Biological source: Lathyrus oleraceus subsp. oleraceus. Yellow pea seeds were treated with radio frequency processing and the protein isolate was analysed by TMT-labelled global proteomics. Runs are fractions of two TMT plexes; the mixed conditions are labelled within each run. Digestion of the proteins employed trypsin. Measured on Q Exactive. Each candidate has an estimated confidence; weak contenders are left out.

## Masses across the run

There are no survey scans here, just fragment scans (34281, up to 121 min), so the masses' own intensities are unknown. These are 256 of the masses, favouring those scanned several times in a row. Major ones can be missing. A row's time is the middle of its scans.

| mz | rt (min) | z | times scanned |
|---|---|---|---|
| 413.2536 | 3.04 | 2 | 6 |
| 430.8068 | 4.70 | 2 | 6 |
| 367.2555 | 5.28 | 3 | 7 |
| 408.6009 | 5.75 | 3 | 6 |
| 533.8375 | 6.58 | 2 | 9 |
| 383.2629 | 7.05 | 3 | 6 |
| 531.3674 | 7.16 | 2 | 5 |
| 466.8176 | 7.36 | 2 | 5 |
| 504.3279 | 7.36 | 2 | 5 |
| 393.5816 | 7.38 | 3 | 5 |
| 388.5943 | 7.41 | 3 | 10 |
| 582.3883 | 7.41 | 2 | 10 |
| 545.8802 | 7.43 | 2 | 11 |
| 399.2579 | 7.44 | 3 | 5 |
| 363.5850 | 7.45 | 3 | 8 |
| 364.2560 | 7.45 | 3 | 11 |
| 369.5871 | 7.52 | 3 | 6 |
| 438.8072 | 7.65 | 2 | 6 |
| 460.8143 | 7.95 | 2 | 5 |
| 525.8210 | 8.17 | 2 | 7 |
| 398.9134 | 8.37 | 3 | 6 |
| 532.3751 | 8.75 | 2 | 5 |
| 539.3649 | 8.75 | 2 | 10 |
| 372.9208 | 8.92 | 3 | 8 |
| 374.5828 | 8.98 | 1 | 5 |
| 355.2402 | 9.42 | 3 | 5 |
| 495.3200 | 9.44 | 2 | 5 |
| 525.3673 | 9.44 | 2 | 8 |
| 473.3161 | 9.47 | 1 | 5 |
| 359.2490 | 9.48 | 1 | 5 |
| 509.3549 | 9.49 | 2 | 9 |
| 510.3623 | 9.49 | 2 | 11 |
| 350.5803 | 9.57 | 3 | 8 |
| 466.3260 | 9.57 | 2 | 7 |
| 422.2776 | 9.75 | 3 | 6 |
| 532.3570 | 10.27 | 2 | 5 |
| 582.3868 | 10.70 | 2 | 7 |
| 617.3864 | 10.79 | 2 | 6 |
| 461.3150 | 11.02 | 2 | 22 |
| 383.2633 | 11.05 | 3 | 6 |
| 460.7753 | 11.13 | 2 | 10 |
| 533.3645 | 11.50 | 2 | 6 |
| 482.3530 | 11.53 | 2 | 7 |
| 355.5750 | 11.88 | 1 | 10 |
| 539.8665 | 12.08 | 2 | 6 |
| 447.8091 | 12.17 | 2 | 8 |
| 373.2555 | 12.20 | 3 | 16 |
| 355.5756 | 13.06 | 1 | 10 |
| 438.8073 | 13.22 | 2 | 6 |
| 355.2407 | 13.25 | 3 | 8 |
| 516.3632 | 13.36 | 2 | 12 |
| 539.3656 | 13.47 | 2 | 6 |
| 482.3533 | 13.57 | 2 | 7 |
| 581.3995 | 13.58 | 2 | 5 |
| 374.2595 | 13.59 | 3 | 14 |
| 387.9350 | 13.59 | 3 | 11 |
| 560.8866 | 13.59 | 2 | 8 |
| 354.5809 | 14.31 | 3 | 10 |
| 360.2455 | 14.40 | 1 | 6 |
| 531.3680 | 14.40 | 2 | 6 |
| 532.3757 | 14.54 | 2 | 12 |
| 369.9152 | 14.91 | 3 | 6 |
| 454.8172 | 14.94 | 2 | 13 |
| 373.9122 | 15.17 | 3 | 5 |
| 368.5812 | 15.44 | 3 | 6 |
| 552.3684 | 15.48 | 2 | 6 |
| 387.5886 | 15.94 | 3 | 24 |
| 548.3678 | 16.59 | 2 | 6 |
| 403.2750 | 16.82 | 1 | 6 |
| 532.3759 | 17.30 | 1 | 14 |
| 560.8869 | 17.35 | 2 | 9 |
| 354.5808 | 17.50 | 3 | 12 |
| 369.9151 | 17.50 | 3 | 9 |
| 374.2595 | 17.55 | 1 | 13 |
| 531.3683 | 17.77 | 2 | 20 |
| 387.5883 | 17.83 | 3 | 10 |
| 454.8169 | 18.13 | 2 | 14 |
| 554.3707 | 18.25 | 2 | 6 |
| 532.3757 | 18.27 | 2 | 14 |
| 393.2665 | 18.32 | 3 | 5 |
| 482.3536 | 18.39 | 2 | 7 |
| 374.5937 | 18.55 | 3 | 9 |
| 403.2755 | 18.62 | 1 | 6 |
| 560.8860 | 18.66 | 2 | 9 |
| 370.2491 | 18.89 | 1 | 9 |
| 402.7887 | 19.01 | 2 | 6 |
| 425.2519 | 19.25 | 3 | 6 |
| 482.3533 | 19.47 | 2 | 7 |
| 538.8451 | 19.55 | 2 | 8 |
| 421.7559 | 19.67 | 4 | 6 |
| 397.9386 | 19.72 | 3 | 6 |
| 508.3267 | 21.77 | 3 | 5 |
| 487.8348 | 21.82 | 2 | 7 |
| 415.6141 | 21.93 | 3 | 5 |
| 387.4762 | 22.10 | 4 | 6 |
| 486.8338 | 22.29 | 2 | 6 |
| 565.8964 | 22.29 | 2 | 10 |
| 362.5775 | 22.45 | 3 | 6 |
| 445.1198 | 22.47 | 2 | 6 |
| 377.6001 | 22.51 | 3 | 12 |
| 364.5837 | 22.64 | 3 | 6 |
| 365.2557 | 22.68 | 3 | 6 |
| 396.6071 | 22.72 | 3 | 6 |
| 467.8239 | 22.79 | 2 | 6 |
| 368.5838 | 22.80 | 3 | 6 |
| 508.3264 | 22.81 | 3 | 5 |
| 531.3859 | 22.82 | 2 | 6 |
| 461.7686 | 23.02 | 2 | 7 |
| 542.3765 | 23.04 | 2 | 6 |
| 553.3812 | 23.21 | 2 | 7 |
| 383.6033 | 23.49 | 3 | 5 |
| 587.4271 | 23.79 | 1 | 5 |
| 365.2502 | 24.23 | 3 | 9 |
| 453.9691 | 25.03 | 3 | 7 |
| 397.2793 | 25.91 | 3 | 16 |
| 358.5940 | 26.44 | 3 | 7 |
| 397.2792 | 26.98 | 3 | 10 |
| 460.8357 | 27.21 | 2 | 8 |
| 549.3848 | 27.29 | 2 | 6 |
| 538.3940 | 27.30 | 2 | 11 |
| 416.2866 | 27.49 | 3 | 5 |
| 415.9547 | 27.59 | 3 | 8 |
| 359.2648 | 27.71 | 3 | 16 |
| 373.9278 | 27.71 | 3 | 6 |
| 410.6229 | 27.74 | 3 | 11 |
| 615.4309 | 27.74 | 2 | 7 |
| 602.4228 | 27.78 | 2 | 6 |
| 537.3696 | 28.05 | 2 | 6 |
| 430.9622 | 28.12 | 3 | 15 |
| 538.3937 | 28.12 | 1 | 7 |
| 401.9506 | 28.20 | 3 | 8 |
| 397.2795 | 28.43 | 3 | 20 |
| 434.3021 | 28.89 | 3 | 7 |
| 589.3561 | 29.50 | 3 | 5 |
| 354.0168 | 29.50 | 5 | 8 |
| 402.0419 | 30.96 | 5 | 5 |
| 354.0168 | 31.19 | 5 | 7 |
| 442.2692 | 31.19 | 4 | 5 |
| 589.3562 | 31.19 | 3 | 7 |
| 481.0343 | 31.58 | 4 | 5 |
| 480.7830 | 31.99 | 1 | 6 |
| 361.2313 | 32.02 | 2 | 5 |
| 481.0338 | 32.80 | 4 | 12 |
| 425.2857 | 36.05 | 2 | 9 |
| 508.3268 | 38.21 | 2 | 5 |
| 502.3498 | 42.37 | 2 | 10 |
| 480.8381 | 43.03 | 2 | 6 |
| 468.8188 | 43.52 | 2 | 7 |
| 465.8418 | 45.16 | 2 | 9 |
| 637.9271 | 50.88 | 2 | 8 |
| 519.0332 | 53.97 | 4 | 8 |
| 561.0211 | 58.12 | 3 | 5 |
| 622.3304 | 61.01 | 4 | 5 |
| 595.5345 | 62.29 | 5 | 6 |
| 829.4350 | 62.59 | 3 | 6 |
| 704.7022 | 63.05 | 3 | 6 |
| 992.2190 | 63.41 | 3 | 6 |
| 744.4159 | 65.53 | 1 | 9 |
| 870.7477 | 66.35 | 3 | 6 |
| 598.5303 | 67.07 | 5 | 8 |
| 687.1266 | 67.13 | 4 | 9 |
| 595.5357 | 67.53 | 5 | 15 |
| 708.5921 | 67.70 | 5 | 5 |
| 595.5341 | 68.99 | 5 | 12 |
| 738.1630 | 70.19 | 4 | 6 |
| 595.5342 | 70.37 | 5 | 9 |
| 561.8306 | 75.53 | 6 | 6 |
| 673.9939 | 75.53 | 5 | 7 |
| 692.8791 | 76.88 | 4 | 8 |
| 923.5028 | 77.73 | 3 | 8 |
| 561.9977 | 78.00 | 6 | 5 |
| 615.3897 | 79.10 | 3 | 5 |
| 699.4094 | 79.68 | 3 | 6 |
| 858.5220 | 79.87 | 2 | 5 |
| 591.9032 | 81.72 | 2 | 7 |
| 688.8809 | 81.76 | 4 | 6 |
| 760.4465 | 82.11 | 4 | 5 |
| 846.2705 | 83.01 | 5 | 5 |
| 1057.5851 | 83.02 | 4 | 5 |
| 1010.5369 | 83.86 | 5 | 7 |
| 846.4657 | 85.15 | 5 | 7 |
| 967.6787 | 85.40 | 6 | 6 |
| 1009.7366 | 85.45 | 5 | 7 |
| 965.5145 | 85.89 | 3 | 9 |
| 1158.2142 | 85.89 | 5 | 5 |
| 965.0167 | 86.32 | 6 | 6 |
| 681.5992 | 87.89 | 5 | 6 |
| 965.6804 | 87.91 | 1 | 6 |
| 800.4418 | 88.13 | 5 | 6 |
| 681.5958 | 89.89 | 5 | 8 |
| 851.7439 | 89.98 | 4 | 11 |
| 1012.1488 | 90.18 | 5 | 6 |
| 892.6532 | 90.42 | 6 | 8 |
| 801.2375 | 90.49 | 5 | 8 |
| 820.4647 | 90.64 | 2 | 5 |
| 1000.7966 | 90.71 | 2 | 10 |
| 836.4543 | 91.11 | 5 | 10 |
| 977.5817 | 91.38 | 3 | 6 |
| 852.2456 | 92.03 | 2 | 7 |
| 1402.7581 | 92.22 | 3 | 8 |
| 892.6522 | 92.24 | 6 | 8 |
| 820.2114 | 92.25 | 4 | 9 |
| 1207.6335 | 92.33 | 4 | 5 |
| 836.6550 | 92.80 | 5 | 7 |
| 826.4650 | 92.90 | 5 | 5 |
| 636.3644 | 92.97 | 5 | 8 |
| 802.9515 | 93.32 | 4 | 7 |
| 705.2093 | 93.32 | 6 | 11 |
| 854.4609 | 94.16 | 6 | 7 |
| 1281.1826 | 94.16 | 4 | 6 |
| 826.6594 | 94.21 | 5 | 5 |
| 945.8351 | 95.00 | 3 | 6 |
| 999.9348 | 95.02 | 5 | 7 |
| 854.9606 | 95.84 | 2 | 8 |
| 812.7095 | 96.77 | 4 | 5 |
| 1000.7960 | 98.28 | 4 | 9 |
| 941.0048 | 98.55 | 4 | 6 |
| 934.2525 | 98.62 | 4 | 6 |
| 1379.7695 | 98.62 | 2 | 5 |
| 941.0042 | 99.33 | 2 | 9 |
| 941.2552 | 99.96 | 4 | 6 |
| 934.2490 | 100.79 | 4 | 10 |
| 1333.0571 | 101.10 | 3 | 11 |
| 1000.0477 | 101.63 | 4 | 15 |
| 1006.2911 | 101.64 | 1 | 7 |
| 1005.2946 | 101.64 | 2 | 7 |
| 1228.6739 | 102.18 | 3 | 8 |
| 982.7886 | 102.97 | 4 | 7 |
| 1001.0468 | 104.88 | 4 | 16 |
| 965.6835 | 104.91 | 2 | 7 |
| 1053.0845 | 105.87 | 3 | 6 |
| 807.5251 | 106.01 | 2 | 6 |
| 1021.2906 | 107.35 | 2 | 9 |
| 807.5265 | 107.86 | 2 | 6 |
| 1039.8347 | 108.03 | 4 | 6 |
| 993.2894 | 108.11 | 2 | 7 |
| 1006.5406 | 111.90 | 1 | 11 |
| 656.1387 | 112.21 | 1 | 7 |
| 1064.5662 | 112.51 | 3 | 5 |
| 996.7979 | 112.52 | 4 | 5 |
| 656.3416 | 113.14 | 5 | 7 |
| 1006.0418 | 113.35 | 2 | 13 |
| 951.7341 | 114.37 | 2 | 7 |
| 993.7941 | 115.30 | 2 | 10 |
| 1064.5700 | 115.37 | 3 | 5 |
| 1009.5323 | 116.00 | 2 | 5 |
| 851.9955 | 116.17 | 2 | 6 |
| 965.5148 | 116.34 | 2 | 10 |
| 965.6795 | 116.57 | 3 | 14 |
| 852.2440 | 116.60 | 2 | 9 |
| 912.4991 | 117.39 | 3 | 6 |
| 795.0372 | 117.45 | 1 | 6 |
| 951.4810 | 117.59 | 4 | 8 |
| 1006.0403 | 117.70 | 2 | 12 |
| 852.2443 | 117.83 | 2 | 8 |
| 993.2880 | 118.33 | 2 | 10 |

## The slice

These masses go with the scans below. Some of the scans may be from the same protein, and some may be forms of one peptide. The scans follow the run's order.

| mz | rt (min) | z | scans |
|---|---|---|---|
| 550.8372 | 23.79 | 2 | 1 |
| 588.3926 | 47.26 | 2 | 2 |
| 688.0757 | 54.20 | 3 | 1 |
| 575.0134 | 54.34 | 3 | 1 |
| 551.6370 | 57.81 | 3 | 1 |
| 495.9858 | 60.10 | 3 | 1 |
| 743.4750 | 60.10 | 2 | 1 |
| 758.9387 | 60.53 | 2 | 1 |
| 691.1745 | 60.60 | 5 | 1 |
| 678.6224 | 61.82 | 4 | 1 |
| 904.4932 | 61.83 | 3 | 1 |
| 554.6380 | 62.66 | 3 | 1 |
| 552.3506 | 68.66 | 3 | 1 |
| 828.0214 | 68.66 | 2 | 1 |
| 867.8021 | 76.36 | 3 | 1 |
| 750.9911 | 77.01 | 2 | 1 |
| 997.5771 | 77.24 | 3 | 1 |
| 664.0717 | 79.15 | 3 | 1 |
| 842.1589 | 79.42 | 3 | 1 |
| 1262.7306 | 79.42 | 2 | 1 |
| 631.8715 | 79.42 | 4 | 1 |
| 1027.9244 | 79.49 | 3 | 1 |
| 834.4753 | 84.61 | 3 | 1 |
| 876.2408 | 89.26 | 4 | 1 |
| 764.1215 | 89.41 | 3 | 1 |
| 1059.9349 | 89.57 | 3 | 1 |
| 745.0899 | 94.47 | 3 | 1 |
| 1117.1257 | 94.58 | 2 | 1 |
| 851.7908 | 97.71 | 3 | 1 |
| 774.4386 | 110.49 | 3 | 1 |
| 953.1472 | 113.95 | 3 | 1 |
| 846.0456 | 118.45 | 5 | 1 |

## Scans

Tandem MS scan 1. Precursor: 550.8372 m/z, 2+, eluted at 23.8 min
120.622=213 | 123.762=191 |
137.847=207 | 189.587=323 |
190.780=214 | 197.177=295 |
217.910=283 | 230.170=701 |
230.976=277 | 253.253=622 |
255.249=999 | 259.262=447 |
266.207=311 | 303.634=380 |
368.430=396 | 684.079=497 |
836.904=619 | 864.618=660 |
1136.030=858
Fragment matches: none made
Rank 1: unassigned

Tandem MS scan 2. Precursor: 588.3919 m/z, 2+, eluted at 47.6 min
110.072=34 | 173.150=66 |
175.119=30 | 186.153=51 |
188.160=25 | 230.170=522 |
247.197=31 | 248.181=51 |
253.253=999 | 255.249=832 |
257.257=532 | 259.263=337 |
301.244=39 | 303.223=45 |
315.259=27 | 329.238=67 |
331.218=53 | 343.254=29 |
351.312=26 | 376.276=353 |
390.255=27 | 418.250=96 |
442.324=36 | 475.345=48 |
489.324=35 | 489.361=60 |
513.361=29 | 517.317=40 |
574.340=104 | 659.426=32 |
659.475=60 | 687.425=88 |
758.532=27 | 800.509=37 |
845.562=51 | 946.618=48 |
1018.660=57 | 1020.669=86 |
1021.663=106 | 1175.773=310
Fragment matches: 376.276: y1, 489.361: y2, 758.532: y5, 845.562: y6, 331.218: b1, 418.250: b2, 517.317: b3, 574.340: b4, 687.425: b5, 800.509: b6, 303.223: a1, 390.255: a2, 489.324: a3, 659.426: a5, 1175.773: prec, 230.170: whole tag
Rank 1: (+229.16)-TSVGLLK(+229.16)
Estimated probability: 0.99

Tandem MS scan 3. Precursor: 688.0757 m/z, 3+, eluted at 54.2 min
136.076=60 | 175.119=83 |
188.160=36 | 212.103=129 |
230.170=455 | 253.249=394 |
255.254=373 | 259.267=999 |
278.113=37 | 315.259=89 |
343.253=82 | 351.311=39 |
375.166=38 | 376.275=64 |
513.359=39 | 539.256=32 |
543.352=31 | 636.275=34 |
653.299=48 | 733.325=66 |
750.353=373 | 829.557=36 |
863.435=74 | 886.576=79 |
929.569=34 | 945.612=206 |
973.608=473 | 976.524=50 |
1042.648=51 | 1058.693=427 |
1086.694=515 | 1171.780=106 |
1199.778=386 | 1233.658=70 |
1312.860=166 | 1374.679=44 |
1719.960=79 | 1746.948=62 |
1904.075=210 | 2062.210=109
Fragment matches: 175.119: y1, 750.353: y6, 863.435: y7, 976.524: y8, 973.608: b5, 1086.694: b6, 1199.778: b7, 1312.860: b8, 733.325: y6-NH3, 2062.210: prec, 230.170: whole tag
Rank 1: (+229.16)-FPAAK(+229.16)LLLSEMLDR
Estimated probability: 0.40

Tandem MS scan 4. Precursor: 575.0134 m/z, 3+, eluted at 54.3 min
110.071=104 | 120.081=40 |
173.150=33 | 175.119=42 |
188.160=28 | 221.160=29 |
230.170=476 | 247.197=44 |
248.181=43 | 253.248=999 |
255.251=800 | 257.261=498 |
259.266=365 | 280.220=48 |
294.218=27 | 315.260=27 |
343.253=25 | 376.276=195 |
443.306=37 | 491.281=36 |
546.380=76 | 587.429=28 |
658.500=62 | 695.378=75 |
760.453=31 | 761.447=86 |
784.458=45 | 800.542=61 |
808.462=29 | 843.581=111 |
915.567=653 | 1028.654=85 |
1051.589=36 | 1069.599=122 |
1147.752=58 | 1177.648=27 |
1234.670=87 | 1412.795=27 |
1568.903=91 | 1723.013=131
Fragment matches: 376.276: y1, 546.380: y3, 695.378: y4, 808.462: y5, 587.429: b1, 294.218: b1(2+), 800.542: b3, 915.567: b4, 1028.654: b5, 1177.648: b6, 1234.670: b7, 658.500: a2, 1723.013: prec, 230.170: whole tag
Rank 1: [+229.1629]-K[+229.1629]VNDLC[+45.9877]GIK[+229.1629]
Estimated probability: 0.90

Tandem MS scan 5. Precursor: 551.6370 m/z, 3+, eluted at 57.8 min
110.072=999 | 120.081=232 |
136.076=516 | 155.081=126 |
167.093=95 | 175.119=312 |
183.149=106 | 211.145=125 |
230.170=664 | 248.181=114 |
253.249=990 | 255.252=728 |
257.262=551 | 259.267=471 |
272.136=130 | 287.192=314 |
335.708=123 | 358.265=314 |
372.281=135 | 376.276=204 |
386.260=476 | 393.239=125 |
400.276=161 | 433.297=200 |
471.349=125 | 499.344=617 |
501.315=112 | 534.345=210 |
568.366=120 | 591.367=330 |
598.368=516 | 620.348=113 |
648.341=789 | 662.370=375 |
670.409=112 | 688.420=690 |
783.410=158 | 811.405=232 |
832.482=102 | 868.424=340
Fragment matches: 376.276: y1, 433.297: y2, 534.345: y3, 591.367: y4, 688.420: y5, 393.239: y6(2+), 287.192: b1, 386.260: b2, 499.344: b3, 648.341: b4, 811.405: b5, 868.424: b6, 670.409: y5-H2O, 335.708: y5-H2O(2+), 358.265: a2, 471.349: a3, 620.348: a4, 783.410: a5, 155.081: int. GP, 136.076: imm. Y, 230.170: whole tag
Rank 1: [+229.1629]-GVLC[+45.9877]YGPPGTGK[+229.1629]
Estimated probability: 0.90

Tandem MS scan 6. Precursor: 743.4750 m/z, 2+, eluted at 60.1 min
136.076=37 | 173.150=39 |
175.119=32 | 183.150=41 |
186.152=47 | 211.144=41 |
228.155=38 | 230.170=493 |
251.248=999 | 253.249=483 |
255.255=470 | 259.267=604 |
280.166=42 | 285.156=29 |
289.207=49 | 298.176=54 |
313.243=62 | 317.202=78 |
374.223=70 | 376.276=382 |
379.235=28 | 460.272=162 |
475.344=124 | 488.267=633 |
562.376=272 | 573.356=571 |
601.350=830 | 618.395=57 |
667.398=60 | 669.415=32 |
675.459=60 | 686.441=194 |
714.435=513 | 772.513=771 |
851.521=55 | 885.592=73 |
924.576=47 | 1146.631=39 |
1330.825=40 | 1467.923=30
Fragment matches: 376.276: y1, 475.344: y2, 562.376: y3, 675.459: y4, 772.513: y5, 885.592: y6, 317.202: b1, 374.223: b2, 488.267: b3, 601.350: b4, 714.435: b5, 924.576: b7, 289.207: a1, 460.272: a3, 573.356: a4, 686.441: a5, 183.150: int. IP-CO, 211.144: int. IP, 280.166: int. PLS-H2O, 285.156: int. GNL, 298.176: int. PLS, 230.170: whole tag
Rank 1: (+229.16)-SGNLIPLSVK(+229.16)
Estimated probability: 0.99

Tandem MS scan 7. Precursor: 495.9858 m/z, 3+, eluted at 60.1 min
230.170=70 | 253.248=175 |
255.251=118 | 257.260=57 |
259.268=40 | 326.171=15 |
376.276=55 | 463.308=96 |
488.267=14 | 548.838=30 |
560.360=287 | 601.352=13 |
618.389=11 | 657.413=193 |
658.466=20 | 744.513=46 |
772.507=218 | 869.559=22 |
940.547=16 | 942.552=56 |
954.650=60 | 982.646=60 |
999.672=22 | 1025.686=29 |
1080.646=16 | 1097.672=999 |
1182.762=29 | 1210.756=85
Same neutral mass as scan 6, at another charge and at about the same time. The peaks in common include that scan's b3, b4, y1 and y5.
Fragment matches: 376.276: y1, 772.507: y5, 488.267: b3, 601.352: b4, 230.170: whole tag
Rank 1: (+229.16)-SGNLIPLSVK(+229.16)
Estimated probability: 0.90
Further peaks fit a co-eluting peptide: (+229.16)-AK(+229.16)NPLDLLPPSK(+229.16) (4+), giving 463.308: y2, 560.360: y3, 657.413: y4, 658.466: b2, 869.559: b4, 982.646: b5, 1097.672: b6, 1210.756: b7

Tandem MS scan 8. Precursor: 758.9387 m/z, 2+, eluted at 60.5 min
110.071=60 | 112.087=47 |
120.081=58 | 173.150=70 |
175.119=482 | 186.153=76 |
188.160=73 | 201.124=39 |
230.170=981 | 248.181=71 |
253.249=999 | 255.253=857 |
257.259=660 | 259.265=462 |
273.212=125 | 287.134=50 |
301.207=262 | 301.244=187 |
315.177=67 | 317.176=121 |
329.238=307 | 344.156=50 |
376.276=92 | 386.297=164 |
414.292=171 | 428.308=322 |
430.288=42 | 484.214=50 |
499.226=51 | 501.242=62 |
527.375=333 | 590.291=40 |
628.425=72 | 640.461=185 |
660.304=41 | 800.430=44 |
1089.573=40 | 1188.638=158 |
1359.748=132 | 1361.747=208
Fragment matches: 175.119: y1, 590.291: y5, 1089.573: y9, 1188.638: y10, 329.238: b1, 428.308: b2, 527.375: b3, 640.461: b4, 287.134: y2-NH3, 501.242: y4-H2O, 301.244: a1, 112.087: imm. R-NH3, 230.170: whole tag
Rank 1: (+229.16)-VVVLWTANTER
Estimated probability: 0.99

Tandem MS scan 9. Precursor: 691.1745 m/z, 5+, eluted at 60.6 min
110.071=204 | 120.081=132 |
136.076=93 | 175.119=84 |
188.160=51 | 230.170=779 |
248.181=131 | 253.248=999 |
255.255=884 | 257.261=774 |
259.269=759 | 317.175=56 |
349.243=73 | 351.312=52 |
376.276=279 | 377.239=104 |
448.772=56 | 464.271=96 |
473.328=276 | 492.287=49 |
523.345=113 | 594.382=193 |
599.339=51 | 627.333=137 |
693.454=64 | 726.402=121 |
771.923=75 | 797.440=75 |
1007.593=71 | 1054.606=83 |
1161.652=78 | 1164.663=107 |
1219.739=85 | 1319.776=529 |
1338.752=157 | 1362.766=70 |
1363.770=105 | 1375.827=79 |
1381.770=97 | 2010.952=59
Fragment matches: 376.276: y1, 473.328: y2, 448.772: b4(2+), 492.287: b5(2+), 1054.606: b6, 1338.752: b9, 771.923: b11(2+), 110.071: imm. H, 120.081: imm. F, 136.076: imm. Y, 230.170: whole tag
Rank 1: (+229.16)-GK(+229.16)HDSAIGNFGIPQYGGSMAGNVVYPK(+229.16)
Estimated probability: 0.90

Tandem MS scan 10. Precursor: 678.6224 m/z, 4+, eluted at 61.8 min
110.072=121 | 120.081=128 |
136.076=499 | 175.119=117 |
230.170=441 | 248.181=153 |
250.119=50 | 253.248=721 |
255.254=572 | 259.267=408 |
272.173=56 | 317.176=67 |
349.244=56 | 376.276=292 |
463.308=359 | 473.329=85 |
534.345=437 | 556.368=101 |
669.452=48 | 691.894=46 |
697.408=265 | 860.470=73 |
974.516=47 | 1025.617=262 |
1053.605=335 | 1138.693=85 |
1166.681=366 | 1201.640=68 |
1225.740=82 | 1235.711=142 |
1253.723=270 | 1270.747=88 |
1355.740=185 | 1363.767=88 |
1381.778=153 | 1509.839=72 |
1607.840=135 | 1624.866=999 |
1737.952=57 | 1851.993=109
Fragment matches: 376.276: y1, 463.308: y2, 534.345: y3, 697.408: y4, 860.470: y5, 974.516: y6, 1053.605: b7, 1166.681: b8, 1253.723: b9, 1381.778: b10, 1509.839: b11, 1624.866: b12, 1737.952: b13, 1851.993: b14, 1235.711: b9-H2O, 1363.767: b10-H2O, 1607.840: b12-NH3, 1025.617: a7, 1138.693: a8, 136.076: imm. Y, 230.170: whole tag
Rank 1: (+229.16)-SRPLPSWLSQQDINYYASK(+229.16)
Estimated probability: 0.99

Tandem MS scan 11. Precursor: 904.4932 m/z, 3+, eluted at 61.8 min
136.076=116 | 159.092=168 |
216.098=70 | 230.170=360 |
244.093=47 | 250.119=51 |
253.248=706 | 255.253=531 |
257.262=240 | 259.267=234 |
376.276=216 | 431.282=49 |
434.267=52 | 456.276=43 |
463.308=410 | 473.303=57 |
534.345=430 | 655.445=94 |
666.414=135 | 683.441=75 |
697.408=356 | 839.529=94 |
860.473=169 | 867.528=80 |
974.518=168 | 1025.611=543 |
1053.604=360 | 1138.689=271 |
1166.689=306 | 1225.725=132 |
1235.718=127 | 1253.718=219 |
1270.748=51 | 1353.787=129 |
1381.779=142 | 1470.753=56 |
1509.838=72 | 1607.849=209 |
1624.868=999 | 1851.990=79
Same neutral mass as scan 10, at another charge and at about the same time. The peaks in common include scan 10's b12, b14, y1, y2, y3, y4, y5 and y6.
Fragment matches: 376.276: y1, 463.308: y2, 534.345: y3, 697.408: y4, 860.473: y5, 974.518: y6, 473.303: b2, 683.441: b4, 867.528: b6, 434.267: b6(2+), 1053.604: b7, 1166.689: b8, 1253.718: b9, 1381.779: b10, 1509.838: b11, 1624.868: b12, 1851.990: b14, 456.276: b2-NH3, 666.414: b4-NH3, 1235.718: b9-H2O, 1607.849: b12-NH3, 655.445: a4, 839.529: a6, 1025.611: a7, 1138.689: a8, 1225.725: a9, 1353.787: a10, 216.098: int. SQ, 244.093: int. QD, 136.076: imm. Y, 159.092: imm. W, 230.170: whole tag
Rank 1: (+229.16)-SRPLPSWLSQQDINYYASK(+229.16)
Estimated probability: 0.99

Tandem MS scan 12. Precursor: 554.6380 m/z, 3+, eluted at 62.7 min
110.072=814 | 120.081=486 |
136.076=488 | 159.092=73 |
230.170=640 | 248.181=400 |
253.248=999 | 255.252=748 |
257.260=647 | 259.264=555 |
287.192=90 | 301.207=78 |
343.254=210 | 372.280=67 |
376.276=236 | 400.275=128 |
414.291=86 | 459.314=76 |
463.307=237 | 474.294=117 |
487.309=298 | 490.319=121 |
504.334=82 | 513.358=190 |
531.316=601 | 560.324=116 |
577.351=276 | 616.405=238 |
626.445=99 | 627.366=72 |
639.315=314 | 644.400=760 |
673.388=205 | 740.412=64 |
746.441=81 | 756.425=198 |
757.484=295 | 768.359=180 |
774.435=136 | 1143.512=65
Fragment matches: 376.276: y1, 490.319: y3, 639.315: y4, 768.359: y5, 343.254: b1, 474.294: b2, 531.316: b3, 644.400: b4, 757.484: b5, 616.405: a4, 110.072: imm. H, 230.170: whole tag
Rank 1: [+229.1629]-IMGIIHEC[+45.9877]GGK[+229.1629]
Estimated probability: 0.90

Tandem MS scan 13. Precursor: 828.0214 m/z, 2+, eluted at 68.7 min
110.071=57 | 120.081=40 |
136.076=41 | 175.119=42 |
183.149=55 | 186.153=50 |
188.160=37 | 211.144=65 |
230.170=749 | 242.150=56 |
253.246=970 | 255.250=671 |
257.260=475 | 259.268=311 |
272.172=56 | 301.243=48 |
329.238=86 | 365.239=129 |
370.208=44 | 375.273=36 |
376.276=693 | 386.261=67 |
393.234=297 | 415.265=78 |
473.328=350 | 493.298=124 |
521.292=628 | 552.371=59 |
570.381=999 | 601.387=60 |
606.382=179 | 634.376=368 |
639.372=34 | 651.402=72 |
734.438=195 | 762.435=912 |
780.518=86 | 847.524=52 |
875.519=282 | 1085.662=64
Fragment matches: 376.276: y1, 473.328: y2, 570.381: y3, 780.518: y5, 393.234: b1, 521.292: b2, 634.376: b3, 762.435: b4, 875.519: b5, 1085.662: b7, 552.371: y3-H2O, 365.239: a1, 493.298: a2, 606.382: a3, 734.438: a4, 847.524: a5, 183.149: int. IP-CO, 211.144: int. IP, 242.150: int. QI, 370.208: int. QIQ, 136.076: imm. Y, 230.170: whole tag
Rank 1: (+229.16)-YQIQIPLPPK(+229.16)
Estimated probability: 0.99

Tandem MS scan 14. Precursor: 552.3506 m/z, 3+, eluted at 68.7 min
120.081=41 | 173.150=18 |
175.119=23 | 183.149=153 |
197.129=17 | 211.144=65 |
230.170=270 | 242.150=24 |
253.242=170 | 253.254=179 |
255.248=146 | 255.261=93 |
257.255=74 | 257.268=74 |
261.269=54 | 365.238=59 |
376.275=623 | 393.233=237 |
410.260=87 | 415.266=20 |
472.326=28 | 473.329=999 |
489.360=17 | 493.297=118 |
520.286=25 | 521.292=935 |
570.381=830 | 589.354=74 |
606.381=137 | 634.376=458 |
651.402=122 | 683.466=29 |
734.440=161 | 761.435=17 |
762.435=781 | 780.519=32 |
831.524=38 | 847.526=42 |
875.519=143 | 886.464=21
Same neutral mass as scan 13, at another charge and at about the same time. Shared peaks include that scan's b2, b3, b4, b5, y1, y2, y3 and y5.
Fragment matches: 376.275: y1, 473.329: y2, 570.381: y3, 683.466: y4, 780.519: y5, 393.233: b1, 521.292: b2, 634.376: b3, 762.435: b4, 875.519: b5, 365.238: a1, 493.297: a2, 606.381: a3, 734.440: a4, 847.526: a5, 183.149: int. IP-CO, 211.144: int. IP, 242.150: int. QI, 230.170: whole tag
Rank 1: (+229.16)-YQIQIPLPPK(+229.16)
Estimated probability: 0.99

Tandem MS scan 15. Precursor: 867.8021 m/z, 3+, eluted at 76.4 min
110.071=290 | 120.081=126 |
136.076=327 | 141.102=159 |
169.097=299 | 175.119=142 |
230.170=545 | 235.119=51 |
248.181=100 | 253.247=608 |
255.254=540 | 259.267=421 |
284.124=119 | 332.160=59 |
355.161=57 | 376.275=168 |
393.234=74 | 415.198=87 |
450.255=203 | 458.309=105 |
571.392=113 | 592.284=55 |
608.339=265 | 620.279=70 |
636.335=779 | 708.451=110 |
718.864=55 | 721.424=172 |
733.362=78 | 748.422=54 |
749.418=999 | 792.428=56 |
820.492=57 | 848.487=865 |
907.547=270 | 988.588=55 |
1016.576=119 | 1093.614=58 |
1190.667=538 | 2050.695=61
Fragment matches: 175.119: y1, 458.309: y4, 571.392: y5, 708.451: y6, 907.547: y8, 1093.614: y10, 1190.667: y11, 393.234: b1, 450.255: b2, 636.335: b3, 749.418: b4, 848.487: b5, 1016.576: b7, 608.339: a3, 721.424: a4, 820.492: a5, 988.588: a7, 141.102: int. PA-CO, 169.097: int. PA, 284.124: int. PAD, 332.160: int. PAY, 355.161: int. PADA, 620.279: int. PADAQH, 110.071: imm. H, 136.076: imm. Y, 230.170: whole tag
Rank 1: (+229.16)-YGWIVPAYTMPADAQHIAVLR
Estimated probability: 0.99

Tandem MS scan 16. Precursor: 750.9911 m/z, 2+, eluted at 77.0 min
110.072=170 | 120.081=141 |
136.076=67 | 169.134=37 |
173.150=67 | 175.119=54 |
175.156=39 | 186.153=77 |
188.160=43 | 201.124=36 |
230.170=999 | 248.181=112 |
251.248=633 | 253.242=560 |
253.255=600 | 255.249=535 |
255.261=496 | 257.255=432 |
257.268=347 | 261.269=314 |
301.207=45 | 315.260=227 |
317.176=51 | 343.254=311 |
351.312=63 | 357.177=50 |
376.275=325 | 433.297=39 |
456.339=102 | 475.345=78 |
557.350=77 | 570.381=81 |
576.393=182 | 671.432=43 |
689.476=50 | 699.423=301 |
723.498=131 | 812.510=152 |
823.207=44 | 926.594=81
Fragment matches: 376.275: y1, 475.345: y2, 576.393: y3, 689.476: y4, 343.254: b1, 456.339: b2, 570.381: b3, 699.423: b4, 812.510: b5, 315.260: a1, 671.432: a4, 357.177: int. LNE, 230.170: whole tag
Rank 1: (+229.16)-LLNELLTVK(+229.16)
Estimated probability: 0.98

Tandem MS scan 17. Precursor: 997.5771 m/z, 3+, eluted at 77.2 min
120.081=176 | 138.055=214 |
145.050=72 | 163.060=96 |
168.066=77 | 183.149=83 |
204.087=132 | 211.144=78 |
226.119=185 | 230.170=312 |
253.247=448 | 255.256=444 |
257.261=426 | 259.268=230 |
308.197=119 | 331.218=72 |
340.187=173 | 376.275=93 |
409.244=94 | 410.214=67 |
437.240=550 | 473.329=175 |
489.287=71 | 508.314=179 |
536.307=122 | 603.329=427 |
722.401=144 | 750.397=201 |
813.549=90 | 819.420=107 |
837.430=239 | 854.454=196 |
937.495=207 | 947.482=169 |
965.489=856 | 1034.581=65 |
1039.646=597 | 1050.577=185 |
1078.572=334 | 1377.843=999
Fragment matches: 376.275: y1, 473.329: y2, 813.549: y5, 1039.646: y7, 1377.843: y10, 331.218: b1, 489.287: b3, 603.329: b4, 750.397: b5, 837.430: b6, 965.489: b7, 1078.572: b8, 819.420: b6-H2O, 947.482: b7-H2O, 722.401: a5, 937.495: a7, 1050.577: a8, 183.149: int. LP-CO, 211.144: int. LP, 226.119: int. PQ, 308.197: int. LPP, 340.187: int. PLE, 437.240: int. PPLE, 536.307: int. PPLEV, 120.081: imm. F, 230.170: whole tag
Rank 1: (+229.16)-TTGNFSQLPPLEVPQLPEALRPK(+229.16)
Estimated probability: 0.99

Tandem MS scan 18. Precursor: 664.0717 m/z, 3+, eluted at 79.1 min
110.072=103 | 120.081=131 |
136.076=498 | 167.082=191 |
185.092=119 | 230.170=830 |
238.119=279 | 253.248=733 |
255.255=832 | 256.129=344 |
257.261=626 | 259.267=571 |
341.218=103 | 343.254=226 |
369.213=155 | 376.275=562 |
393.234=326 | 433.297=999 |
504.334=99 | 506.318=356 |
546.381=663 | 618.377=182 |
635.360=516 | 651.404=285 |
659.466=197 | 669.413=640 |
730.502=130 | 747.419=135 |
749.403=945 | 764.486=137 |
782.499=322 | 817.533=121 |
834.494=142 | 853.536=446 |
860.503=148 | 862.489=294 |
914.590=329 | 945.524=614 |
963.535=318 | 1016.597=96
Fragment matches: 376.275: y1, 433.297: y2, 546.381: y3, 659.466: y4, 730.502: y5, 817.533: y6, 914.590: y7, 393.234: b1, 506.318: b2, 635.360: b3, 749.403: b4, 862.489: b5, 963.535: b6, 945.524: b6-H2O, 834.494: a5, 167.082: int. PS-H2O, 185.092: int. PS, 238.119: int. PSA-H2O, 256.129: int. PSA, 369.213: int. IPSA, 136.076: imm. Y, 230.170: whole tag
Rank 1: (+229.16)-YIENITIPSALIGK(+229.16)
Estimated probability: 0.99

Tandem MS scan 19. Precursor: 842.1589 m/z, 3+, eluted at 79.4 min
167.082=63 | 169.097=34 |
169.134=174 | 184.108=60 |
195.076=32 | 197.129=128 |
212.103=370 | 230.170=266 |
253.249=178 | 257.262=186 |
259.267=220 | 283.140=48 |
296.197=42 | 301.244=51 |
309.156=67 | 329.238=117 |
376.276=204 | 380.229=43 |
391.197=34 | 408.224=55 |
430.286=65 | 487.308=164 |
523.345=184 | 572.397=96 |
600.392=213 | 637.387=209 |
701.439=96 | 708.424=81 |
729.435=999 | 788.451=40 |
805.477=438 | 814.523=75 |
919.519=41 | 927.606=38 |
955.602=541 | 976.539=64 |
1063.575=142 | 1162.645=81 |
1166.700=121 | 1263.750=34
Fragment matches: 376.276: y1, 523.345: y2, 637.387: y3, 708.424: y4, 805.477: y5, 919.519: y6, 976.539: y7, 1063.575: y8, 1162.645: y9, 329.238: b1, 430.286: b2, 487.308: b3, 600.392: b4, 729.435: b5, 955.602: b7, 1166.700: b9, 1263.750: b10, 788.451: y5-NH3, 301.244: a1, 572.397: a4, 701.439: a5, 927.606: a7, 169.097: int. PA, 169.134: int. PV-CO, 184.108: int. PN-CO, 197.129: int. PV, 212.103: int. PN, 283.140: int. NPA, 296.197: int. PVV, 309.156: int. PNP, 408.224: int. PNPV, 230.170: whole tag
Rank 1: (+229.16)-VTGIEILPNPVVSGNPANFK(+229.16)
Estimated probability: 0.99

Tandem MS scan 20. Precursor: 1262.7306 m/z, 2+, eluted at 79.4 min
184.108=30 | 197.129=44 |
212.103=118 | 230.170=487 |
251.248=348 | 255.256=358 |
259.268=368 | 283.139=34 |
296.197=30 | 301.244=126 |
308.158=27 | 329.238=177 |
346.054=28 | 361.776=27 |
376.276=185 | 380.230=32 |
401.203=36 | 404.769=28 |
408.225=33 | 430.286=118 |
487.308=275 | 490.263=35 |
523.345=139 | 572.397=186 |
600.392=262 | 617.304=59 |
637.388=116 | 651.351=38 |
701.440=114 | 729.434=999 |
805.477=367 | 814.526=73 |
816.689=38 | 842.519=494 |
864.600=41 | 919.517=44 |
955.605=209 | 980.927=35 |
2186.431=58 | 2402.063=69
The same neutral mass as scan 19, in a different charge state and at about the same time. Recurring here: that scan's b4, b5, b7, y1, y2, y3, y5 and y6.
Fragment matches: 376.276: y1, 523.345: y2, 637.388: y3, 805.477: y5, 919.517: y6, 329.238: b1, 430.286: b2, 487.308: b3, 600.392: b4, 729.434: b5, 842.519: b6, 955.605: b7, 301.244: a1, 572.397: a4, 701.440: a5, 814.526: a6, 184.108: int. PN-CO, 197.129: int. PV, 212.103: int. PN, 283.139: int. NPA, 296.197: int. PVV, 401.203: int. TGIE, 408.225: int. PNPV, 230.170: whole tag
Rank 1: (+229.16)-VTGIEILPNPVVSGNPANFK(+229.16)
Estimated probability: 0.99

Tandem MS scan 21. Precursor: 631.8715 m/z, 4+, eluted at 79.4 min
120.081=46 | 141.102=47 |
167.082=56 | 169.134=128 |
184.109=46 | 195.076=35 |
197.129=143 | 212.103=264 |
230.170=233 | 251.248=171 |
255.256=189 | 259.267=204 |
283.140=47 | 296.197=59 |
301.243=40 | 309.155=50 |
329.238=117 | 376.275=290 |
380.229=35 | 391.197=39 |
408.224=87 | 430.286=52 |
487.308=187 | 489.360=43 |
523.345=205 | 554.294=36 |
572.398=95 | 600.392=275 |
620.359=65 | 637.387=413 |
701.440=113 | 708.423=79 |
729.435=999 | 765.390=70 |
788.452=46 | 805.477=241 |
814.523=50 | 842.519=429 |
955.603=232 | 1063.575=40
The same neutral mass as scan 19, in a different charge state and at about the same time. The peaks in common include that scan's b5, b7, y1, y2, y3, y4, y5 and y8.
Fragment matches: 376.275: y1, 523.345: y2, 637.387: y3, 708.423: y4, 805.477: y5, 1063.575: y8, 329.238: b1, 430.286: b2, 487.308: b3, 600.392: b4, 729.435: b5, 842.519: b6, 955.603: b7, 620.359: y3-NH3, 788.452: y5-NH3, 301.243: a1, 572.398: a4, 701.440: a5, 814.523: a6, 169.134: int. PV-CO, 184.109: int. PN-CO, 197.129: int. PV, 212.103: int. PN, 283.140: int. NPA, 296.197: int. PVV, 309.155: int. PNP, 408.224: int. PNPV, 554.294: int. PVVSGN, 120.081: imm. F, 230.170: whole tag
Rank 1: (+229.16)-VTGIEILPNPVVSGNPANFK(+229.16)
Estimated probability: 0.99

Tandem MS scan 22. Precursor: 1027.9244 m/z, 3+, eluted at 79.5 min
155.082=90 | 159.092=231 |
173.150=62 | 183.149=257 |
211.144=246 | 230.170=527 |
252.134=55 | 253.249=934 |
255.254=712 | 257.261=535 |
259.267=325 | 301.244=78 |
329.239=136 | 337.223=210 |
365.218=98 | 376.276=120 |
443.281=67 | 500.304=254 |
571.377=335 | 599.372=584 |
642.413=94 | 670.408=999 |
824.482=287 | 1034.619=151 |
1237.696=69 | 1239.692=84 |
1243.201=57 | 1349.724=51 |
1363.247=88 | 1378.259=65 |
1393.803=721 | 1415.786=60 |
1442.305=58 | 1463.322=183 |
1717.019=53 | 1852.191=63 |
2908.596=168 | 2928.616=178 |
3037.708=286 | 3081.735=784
Fragment matches: none made
Rank 1: unassigned

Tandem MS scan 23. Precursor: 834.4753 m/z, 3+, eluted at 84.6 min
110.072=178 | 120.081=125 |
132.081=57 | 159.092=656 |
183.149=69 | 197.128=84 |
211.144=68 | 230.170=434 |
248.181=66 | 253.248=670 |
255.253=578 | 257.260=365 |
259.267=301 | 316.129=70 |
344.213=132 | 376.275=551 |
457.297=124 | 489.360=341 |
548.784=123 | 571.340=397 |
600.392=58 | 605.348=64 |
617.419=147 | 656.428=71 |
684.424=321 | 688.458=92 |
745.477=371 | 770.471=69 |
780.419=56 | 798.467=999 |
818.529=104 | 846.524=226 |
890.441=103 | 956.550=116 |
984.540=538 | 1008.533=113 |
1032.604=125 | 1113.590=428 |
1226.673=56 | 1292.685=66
Fragment matches: 376.275: y1, 489.360: y2, 617.419: y3, 688.458: y4, 745.477: y5, 846.524: y6, 1032.604: y7, 344.213: b1, 457.297: b2, 571.340: b3, 684.424: b4, 798.467: b5, 984.540: b6, 1113.590: b7, 1226.673: b8, 600.392: y3-NH3, 656.428: a4, 770.471: a5, 956.550: a6, 316.129: int. WE, 159.092: imm. W, 230.170: whole tag
Rank 1: (+229.16)-NLNLNWELTAAWTGAQIK(+229.16)
Estimated probability: 0.90

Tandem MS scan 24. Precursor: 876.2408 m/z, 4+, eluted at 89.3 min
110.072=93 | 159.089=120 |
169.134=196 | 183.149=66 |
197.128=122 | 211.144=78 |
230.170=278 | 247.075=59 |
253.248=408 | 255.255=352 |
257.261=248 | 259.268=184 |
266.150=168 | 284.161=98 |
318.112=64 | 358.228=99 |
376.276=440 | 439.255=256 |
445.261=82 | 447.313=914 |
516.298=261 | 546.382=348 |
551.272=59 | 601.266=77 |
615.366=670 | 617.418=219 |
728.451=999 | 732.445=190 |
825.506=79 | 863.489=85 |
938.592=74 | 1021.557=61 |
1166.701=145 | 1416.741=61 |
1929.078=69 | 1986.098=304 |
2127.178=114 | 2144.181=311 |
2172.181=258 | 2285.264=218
Fragment matches: 376.276: y1, 447.313: y2, 546.382: y3, 617.418: y4, 732.445: y5, 863.489: y6, 1021.557: y8, 358.228: b1, 445.261: b2, 516.298: b3, 615.366: b4, 728.451: b5, 825.506: b6, 938.592: b7, 1166.701: b9, 1929.078: b16, 1986.098: b17, 2172.181: b18, 2285.264: b19, 2144.181: a18, 169.134: int. PV-CO, 183.149: int. IP-CO, 197.128: int. PV, 211.144: int. IP, 247.075: int. MD, 266.150: int. PVS-H2O, 284.161: int. PVS, 318.112: int. AMD, 439.255: int. PLLD, 601.266: int. PVSAMD, 110.072: imm. H, 230.170: whole tag
Rank 1: (+229.16)-QSAVIPLLDLAQQQHGGWLPVSAMDAVAK(+229.16)
Estimated probability: 0.99

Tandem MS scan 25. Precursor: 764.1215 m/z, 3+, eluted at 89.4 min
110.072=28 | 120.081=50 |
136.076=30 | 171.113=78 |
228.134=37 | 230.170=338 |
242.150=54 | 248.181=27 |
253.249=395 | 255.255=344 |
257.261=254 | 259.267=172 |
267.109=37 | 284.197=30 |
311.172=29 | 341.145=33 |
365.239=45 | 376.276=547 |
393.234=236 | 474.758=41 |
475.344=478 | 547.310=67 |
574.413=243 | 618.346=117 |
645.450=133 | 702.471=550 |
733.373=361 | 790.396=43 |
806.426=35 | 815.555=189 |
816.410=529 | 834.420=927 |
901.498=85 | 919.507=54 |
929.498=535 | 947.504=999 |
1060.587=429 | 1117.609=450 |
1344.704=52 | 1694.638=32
Fragment matches: 376.276: y1, 475.344: y2, 574.413: y3, 645.450: y4, 702.471: y5, 815.555: y6, 393.234: b1, 547.310: b3, 618.346: b4, 733.373: b5, 834.420: b6, 947.504: b7, 1060.587: b8, 1117.609: b9, 816.410: b6-H2O, 929.498: b7-H2O, 1344.704: b12-H2O, 365.239: a1, 806.426: a6, 919.507: a7, 171.113: int. LG, 228.134: int. GAV, 242.150: int. LGA, 284.197: int. LLG, 341.145: int. PGAD, 136.076: imm. Y, 230.170: whole tag
Rank 1: (+229.16)-YPGADTLLGASSLLGAVVK(+229.16)
Estimated probability: 0.99

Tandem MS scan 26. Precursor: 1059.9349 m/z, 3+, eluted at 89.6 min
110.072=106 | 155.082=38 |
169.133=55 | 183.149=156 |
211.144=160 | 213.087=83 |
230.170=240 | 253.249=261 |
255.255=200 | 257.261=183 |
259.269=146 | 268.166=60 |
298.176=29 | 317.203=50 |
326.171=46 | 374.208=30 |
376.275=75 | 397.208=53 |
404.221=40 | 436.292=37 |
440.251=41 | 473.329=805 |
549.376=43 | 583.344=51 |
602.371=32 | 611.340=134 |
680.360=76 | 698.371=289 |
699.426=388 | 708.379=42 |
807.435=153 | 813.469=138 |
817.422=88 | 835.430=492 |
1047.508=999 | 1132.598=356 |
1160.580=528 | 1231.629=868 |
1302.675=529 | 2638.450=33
Fragment matches: 376.275: y1, 473.329: y2, 602.371: y3, 699.426: y4, 813.469: y5, 317.203: b1, 611.340: b3, 698.371: b4, 835.430: b5, 1047.508: b7, 1231.629: b9, 1302.675: b10, 708.379: b11(2+), 680.360: b4-H2O, 817.422: b5-H2O, 583.344: a3, 807.435: a5, 155.082: int. GP, 183.149: int. LP-CO, 211.144: int. LP, 213.087: int. PD, 268.166: int. GPL, 326.171: int. PDL, 374.208: int. PIY, 397.208: int. PDLA, 110.072: imm. H, 230.170: whole tag
Rank 1: (+229.16)-SFFSHPDLAALPIYPVGPLLNPEPK(+229.16)
Estimated probability: 0.99

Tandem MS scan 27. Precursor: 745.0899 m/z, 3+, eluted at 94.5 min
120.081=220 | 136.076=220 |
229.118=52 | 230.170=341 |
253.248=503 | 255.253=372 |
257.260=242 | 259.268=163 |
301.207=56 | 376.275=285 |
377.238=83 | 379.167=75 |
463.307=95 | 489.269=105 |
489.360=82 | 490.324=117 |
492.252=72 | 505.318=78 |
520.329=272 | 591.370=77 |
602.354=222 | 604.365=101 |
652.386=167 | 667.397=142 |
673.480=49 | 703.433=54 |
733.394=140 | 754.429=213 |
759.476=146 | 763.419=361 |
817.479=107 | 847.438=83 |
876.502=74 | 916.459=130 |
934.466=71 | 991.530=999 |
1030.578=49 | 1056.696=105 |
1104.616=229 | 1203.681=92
Fragment matches: 376.275: y1, 463.307: y2, 520.329: y3, 667.397: y4, 754.429: y5, 1030.578: y7, 377.238: b1, 490.324: b2, 591.370: b3, 763.419: b5, 876.502: b6, 991.530: b7, 1104.616: b8, 1203.681: b9, 229.118: int. DL, 120.081: imm. F, 136.076: imm. Y, 230.170: whole tag
Rank 1: (+229.16)-FITGDLDLVYLSFGSK(+229.16)
Estimated probability: 0.99

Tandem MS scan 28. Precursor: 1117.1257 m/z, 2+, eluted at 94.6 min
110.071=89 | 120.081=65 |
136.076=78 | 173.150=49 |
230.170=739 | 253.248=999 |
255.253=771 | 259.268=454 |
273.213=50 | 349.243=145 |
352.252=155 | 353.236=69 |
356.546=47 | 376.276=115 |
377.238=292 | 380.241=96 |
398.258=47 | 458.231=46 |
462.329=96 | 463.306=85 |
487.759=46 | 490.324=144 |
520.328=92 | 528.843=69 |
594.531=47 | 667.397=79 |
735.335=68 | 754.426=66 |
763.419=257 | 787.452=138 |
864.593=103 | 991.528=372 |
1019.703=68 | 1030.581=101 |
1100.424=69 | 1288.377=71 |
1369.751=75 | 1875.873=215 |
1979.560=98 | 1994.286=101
The same neutral mass as scan 27, at another charge and at about the same time. The peaks in common include scan 27's b5, b7, y1, y2, y3, y4, y5 and y7.
Fragment matches: 376.276: y1, 463.306: y2, 520.328: y3, 667.397: y4, 754.426: y5, 1030.581: y7, 377.238: b1, 490.324: b2, 763.419: b5, 991.528: b7, 349.243: a1, 462.329: a2, 120.081: imm. F, 136.076: imm. Y, 230.170: whole tag
Rank 1: (+229.16)-FITGDLDLVYLSFGSK(+229.16)
Estimated probability: 0.99

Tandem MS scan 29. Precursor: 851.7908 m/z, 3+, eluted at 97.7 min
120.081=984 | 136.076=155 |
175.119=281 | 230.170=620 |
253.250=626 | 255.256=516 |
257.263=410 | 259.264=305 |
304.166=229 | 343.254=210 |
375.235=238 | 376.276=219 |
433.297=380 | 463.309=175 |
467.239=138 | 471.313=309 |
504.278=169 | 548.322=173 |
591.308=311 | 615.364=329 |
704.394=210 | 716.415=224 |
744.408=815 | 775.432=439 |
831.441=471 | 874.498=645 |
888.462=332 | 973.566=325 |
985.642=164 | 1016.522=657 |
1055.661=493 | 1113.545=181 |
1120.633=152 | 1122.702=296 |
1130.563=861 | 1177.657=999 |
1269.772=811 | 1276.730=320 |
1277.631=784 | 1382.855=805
Fragment matches: 175.119: y1, 375.235: y3, 504.278: y4, 591.308: y5, 704.394: y6, 775.432: y7, 874.498: y8, 973.566: y9, 1120.633: y10, 1177.657: y11, 1276.730: y12, 343.254: b1, 471.313: b2, 615.364: b4, 744.408: b5, 831.441: b6, 888.462: b7, 1016.522: b8, 1130.563: b9, 1277.631: b10, 1113.545: b9-NH3, 716.415: a5, 304.166: int. FVG, 120.081: imm. F, 230.170: whole tag
Rank 1: (+229.16)-LQGSESGQNFVGFVVALSESIR
Estimated probability: 0.99

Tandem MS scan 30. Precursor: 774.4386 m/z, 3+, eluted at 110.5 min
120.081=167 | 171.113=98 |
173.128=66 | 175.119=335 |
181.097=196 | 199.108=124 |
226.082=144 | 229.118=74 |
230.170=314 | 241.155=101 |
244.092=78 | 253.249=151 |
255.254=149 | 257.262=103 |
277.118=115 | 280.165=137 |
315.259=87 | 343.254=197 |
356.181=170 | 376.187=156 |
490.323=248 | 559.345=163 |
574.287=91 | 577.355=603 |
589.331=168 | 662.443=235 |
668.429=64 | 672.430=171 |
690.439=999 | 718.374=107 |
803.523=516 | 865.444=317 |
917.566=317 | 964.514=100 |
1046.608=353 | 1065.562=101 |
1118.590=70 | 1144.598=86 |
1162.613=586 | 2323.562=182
Fragment matches: 175.119: y1, 589.331: y5, 718.374: y6, 865.444: y7, 964.514: y8, 1065.562: y9, 1162.613: y10, 343.254: b1, 490.323: b2, 577.355: b3, 690.439: b4, 803.523: b5, 917.566: b6, 1046.608: b7, 1144.598: y10-H2O, 559.345: b3-H2O, 672.430: b4-H2O, 315.259: a1, 662.443: a4, 171.113: int. PT-CO, 181.097: int. PT-H2O, 199.108: int. PT, 226.082: int. NE-H2O, 229.118: int. EV, 244.092: int. NE, 277.118: int. FE, 376.187: int. VFE, 574.287: int. PTVFE, 120.081: imm. F, 230.170: whole tag
Rank 1: (+229.16)-LFSLINELPTVFEVVTDR
Estimated probability: 0.99

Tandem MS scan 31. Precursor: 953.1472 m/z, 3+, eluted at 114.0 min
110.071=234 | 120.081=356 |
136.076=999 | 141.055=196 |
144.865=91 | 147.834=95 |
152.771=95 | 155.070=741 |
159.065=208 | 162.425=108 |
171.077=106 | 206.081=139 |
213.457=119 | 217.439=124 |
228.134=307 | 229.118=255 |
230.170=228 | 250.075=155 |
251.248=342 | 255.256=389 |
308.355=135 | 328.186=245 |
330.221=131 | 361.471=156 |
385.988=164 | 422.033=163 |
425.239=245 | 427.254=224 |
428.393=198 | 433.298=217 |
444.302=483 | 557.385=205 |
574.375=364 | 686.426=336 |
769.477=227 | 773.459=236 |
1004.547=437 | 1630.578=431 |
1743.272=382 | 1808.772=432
Fragment matches: 444.302: b2, 557.385: b3, 686.426: b4, 773.459: b5, 1004.547: b8, 228.134: y2-H2O, 229.118: y2-NH3, 120.081: imm. F, 136.076: imm. Y, 230.170: whole tag
Rank 1: (+229.16)-TLLESGSSYTYFGNLIDYIMNQV
Estimated probability: 0.60

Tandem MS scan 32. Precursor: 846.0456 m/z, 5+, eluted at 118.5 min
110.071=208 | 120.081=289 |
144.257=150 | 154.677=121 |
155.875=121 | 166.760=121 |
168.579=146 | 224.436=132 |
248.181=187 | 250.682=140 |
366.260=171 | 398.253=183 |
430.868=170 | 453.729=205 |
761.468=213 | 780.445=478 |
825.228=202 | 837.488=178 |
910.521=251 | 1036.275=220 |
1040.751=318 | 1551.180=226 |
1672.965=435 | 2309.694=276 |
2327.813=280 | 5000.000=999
Fragment matches: none made
Rank 1: unknown

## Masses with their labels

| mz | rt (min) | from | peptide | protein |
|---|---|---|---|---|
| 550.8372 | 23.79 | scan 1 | unknown | - |
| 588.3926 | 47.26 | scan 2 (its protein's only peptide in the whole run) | (+229.16)-TSVGLLK(+229.16) | Phospholipase D (A0A9D4X3I6) (rests on one peptide) |
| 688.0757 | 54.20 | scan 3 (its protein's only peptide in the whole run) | (+229.16)-FPAAK(+229.16)LLLSEMLDR (only a guess) | Pentatricopeptide repeat-containing protein (A0A9D5AP67), if the peptide is right (rests on one peptide) |
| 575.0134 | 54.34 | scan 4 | [+229.1629]-K[+229.1629]VNDLC[+45.9877]GIK[+229.1629] | 26S proteasome regulatory subunit 7 (A0A9D4XKM9) |
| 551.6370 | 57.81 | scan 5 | [+229.1629]-GVLC[+45.9877]YGPPGTGK[+229.1629] | 26S proteasome regulatory subunit 7 (A0A9D4XKM9) |
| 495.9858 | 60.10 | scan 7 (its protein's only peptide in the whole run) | (+229.16)-SGNLIPLSVK(+229.16) | Protein groES (A0A9D4VQW3) (rests on one peptide) |
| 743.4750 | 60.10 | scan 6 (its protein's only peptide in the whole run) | (+229.16)-SGNLIPLSVK(+229.16) | Protein groES (A0A9D4VQW3) (rests on one peptide) |
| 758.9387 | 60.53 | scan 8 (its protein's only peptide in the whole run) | (+229.16)-VVVLWTANTER | inositol-3-phosphate synthase (A0A9D4WQZ3) (rests on one peptide) |
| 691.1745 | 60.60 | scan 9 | (+229.16)-GK(+229.16)HDSAIGNFGIPQYGGSMAGNVVYPK(+229.16) | BP80 |
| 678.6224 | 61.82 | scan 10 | (+229.16)-SRPLPSWLSQQDINYYASK(+229.16) | soluble epoxide hydrolase (A0A9D4XSR8) |
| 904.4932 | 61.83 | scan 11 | (+229.16)-SRPLPSWLSQQDINYYASK(+229.16) | soluble epoxide hydrolase (A0A9D4XSR8) |
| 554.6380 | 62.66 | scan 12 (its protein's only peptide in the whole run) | [+229.1629]-IMGIIHEC[+45.9877]GGK[+229.1629] | COP9 signalosome complex subunit 2 (A0A9D4XYK0) (rests on one peptide) |
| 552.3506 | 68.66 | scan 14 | (+229.16)-YQIQIPLPPK(+229.16) | 26S proteasome regulatory subunit 7 (A0A9D4XKM9) |
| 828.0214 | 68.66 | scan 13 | (+229.16)-YQIQIPLPPK(+229.16) | 26S proteasome regulatory subunit 7 (A0A9D4XKM9) |
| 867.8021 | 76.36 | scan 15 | (+229.16)-YGWIVPAYTMPADAQHIAVLR | Glutamate decarboxylase (A0A9D5BKE5) |
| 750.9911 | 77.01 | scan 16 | (+229.16)-LLNELLTVK(+229.16) | Glutamate decarboxylase (A0A9D5BKE5) |
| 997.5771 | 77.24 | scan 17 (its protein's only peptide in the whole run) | (+229.16)-TTGNFSQLPPLEVPQLPEALRPK(+229.16) | Plastid-lipid-associated protein 6 (A0A9D5A532) (rests on one peptide) |
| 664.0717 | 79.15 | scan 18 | (+229.16)-YIENITIPSALIGK(+229.16) | BP80 |
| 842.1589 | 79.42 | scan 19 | (+229.16)-VTGIEILPNPVVSGNPANFK(+229.16) | MD-2-related lipid-recognition domain-containing protein (A0A9D4VX07) |
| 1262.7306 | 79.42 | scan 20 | (+229.16)-VTGIEILPNPVVSGNPANFK(+229.16) | MD-2-related lipid-recognition domain-containing protein (A0A9D4VX07) |
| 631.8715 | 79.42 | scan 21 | (+229.16)-VTGIEILPNPVVSGNPANFK(+229.16) | MD-2-related lipid-recognition domain-containing protein (A0A9D4VX07) |
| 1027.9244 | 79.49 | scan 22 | unknown | - |
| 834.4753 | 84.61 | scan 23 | (+229.16)-NLNLNWELTAAWTGAQIK(+229.16) | a variant or close relative of soluble epoxide hydrolase (A0A9D4XSR8) |
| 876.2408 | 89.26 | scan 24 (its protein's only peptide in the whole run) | (+229.16)-QSAVIPLLDLAQQQHGGWLPVSAMDAVAK(+229.16) | NADH dehydrogenase [ubiquinone] flavoprotein 2, mitochondrial (A0A9D5ANX6) (rests on one peptide) |
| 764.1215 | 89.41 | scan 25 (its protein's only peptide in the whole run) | (+229.16)-YPGADTLLGASSLLGAVVK(+229.16) | Uncharacterized protein (A0A9D4VPY6) (rests on one peptide) |
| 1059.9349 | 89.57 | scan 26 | (+229.16)-SFFSHPDLAALPIYPVGPLLNPEPK(+229.16) | Glycosyltransferase (A0A9D4Y574) |
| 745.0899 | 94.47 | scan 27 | (+229.16)-FITGDLDLVYLSFGSK(+229.16) | soluble epoxide hydrolase (A0A9D4XSR8) |
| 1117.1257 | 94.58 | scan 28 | (+229.16)-FITGDLDLVYLSFGSK(+229.16) | soluble epoxide hydrolase (A0A9D4XSR8) |
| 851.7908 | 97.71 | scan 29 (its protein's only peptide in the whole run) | (+229.16)-LQGSESGQNFVGFVVALSESIR | Serine/threonine-protein phosphatase 2A activator (A0A9D4VRB5) (rests on one peptide) |
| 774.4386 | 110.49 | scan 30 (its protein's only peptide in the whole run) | (+229.16)-LFSLINELPTVFEVVTDR | PHD finger protein ALFIN-LIKE (A0A9D4ZZU5) (rests on one peptide) |
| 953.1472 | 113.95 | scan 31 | (+229.16)-TLLESGSSYTYFGNLIDYIMNQV (uncertain) | Glycosyltransferase (A0A9D4Y574), if the peptide is right |
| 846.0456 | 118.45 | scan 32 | unknown | - |

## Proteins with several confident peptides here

- Scans 4, 5, 13 and 14: 3 peptides of 26S proteasome regulatory subunit 7 (KIW84_045619, A0A9D4XKM9). These scans cover residues 51-59, 140-149 and 204-215 of its 426 residues.
- Scans 9 and 18: 2 peptides of Vacuolar-sorting receptor 1 (BP80, P93484). These scans cover residues 41-67 and 140-153 of its 623 residues.
- Scans 10, 11, 23, 27 and 28: 3 peptides of soluble epoxide hydrolase (KIW84_030575, A0A9D4XSR8) or of its close relatives.
- Scans 15 and 16: 2 peptides of Glutamate decarboxylase (KIW84_013454, A0A9D5BKE5). These scans cover residues 226-234 and 401-421 of its 499 residues.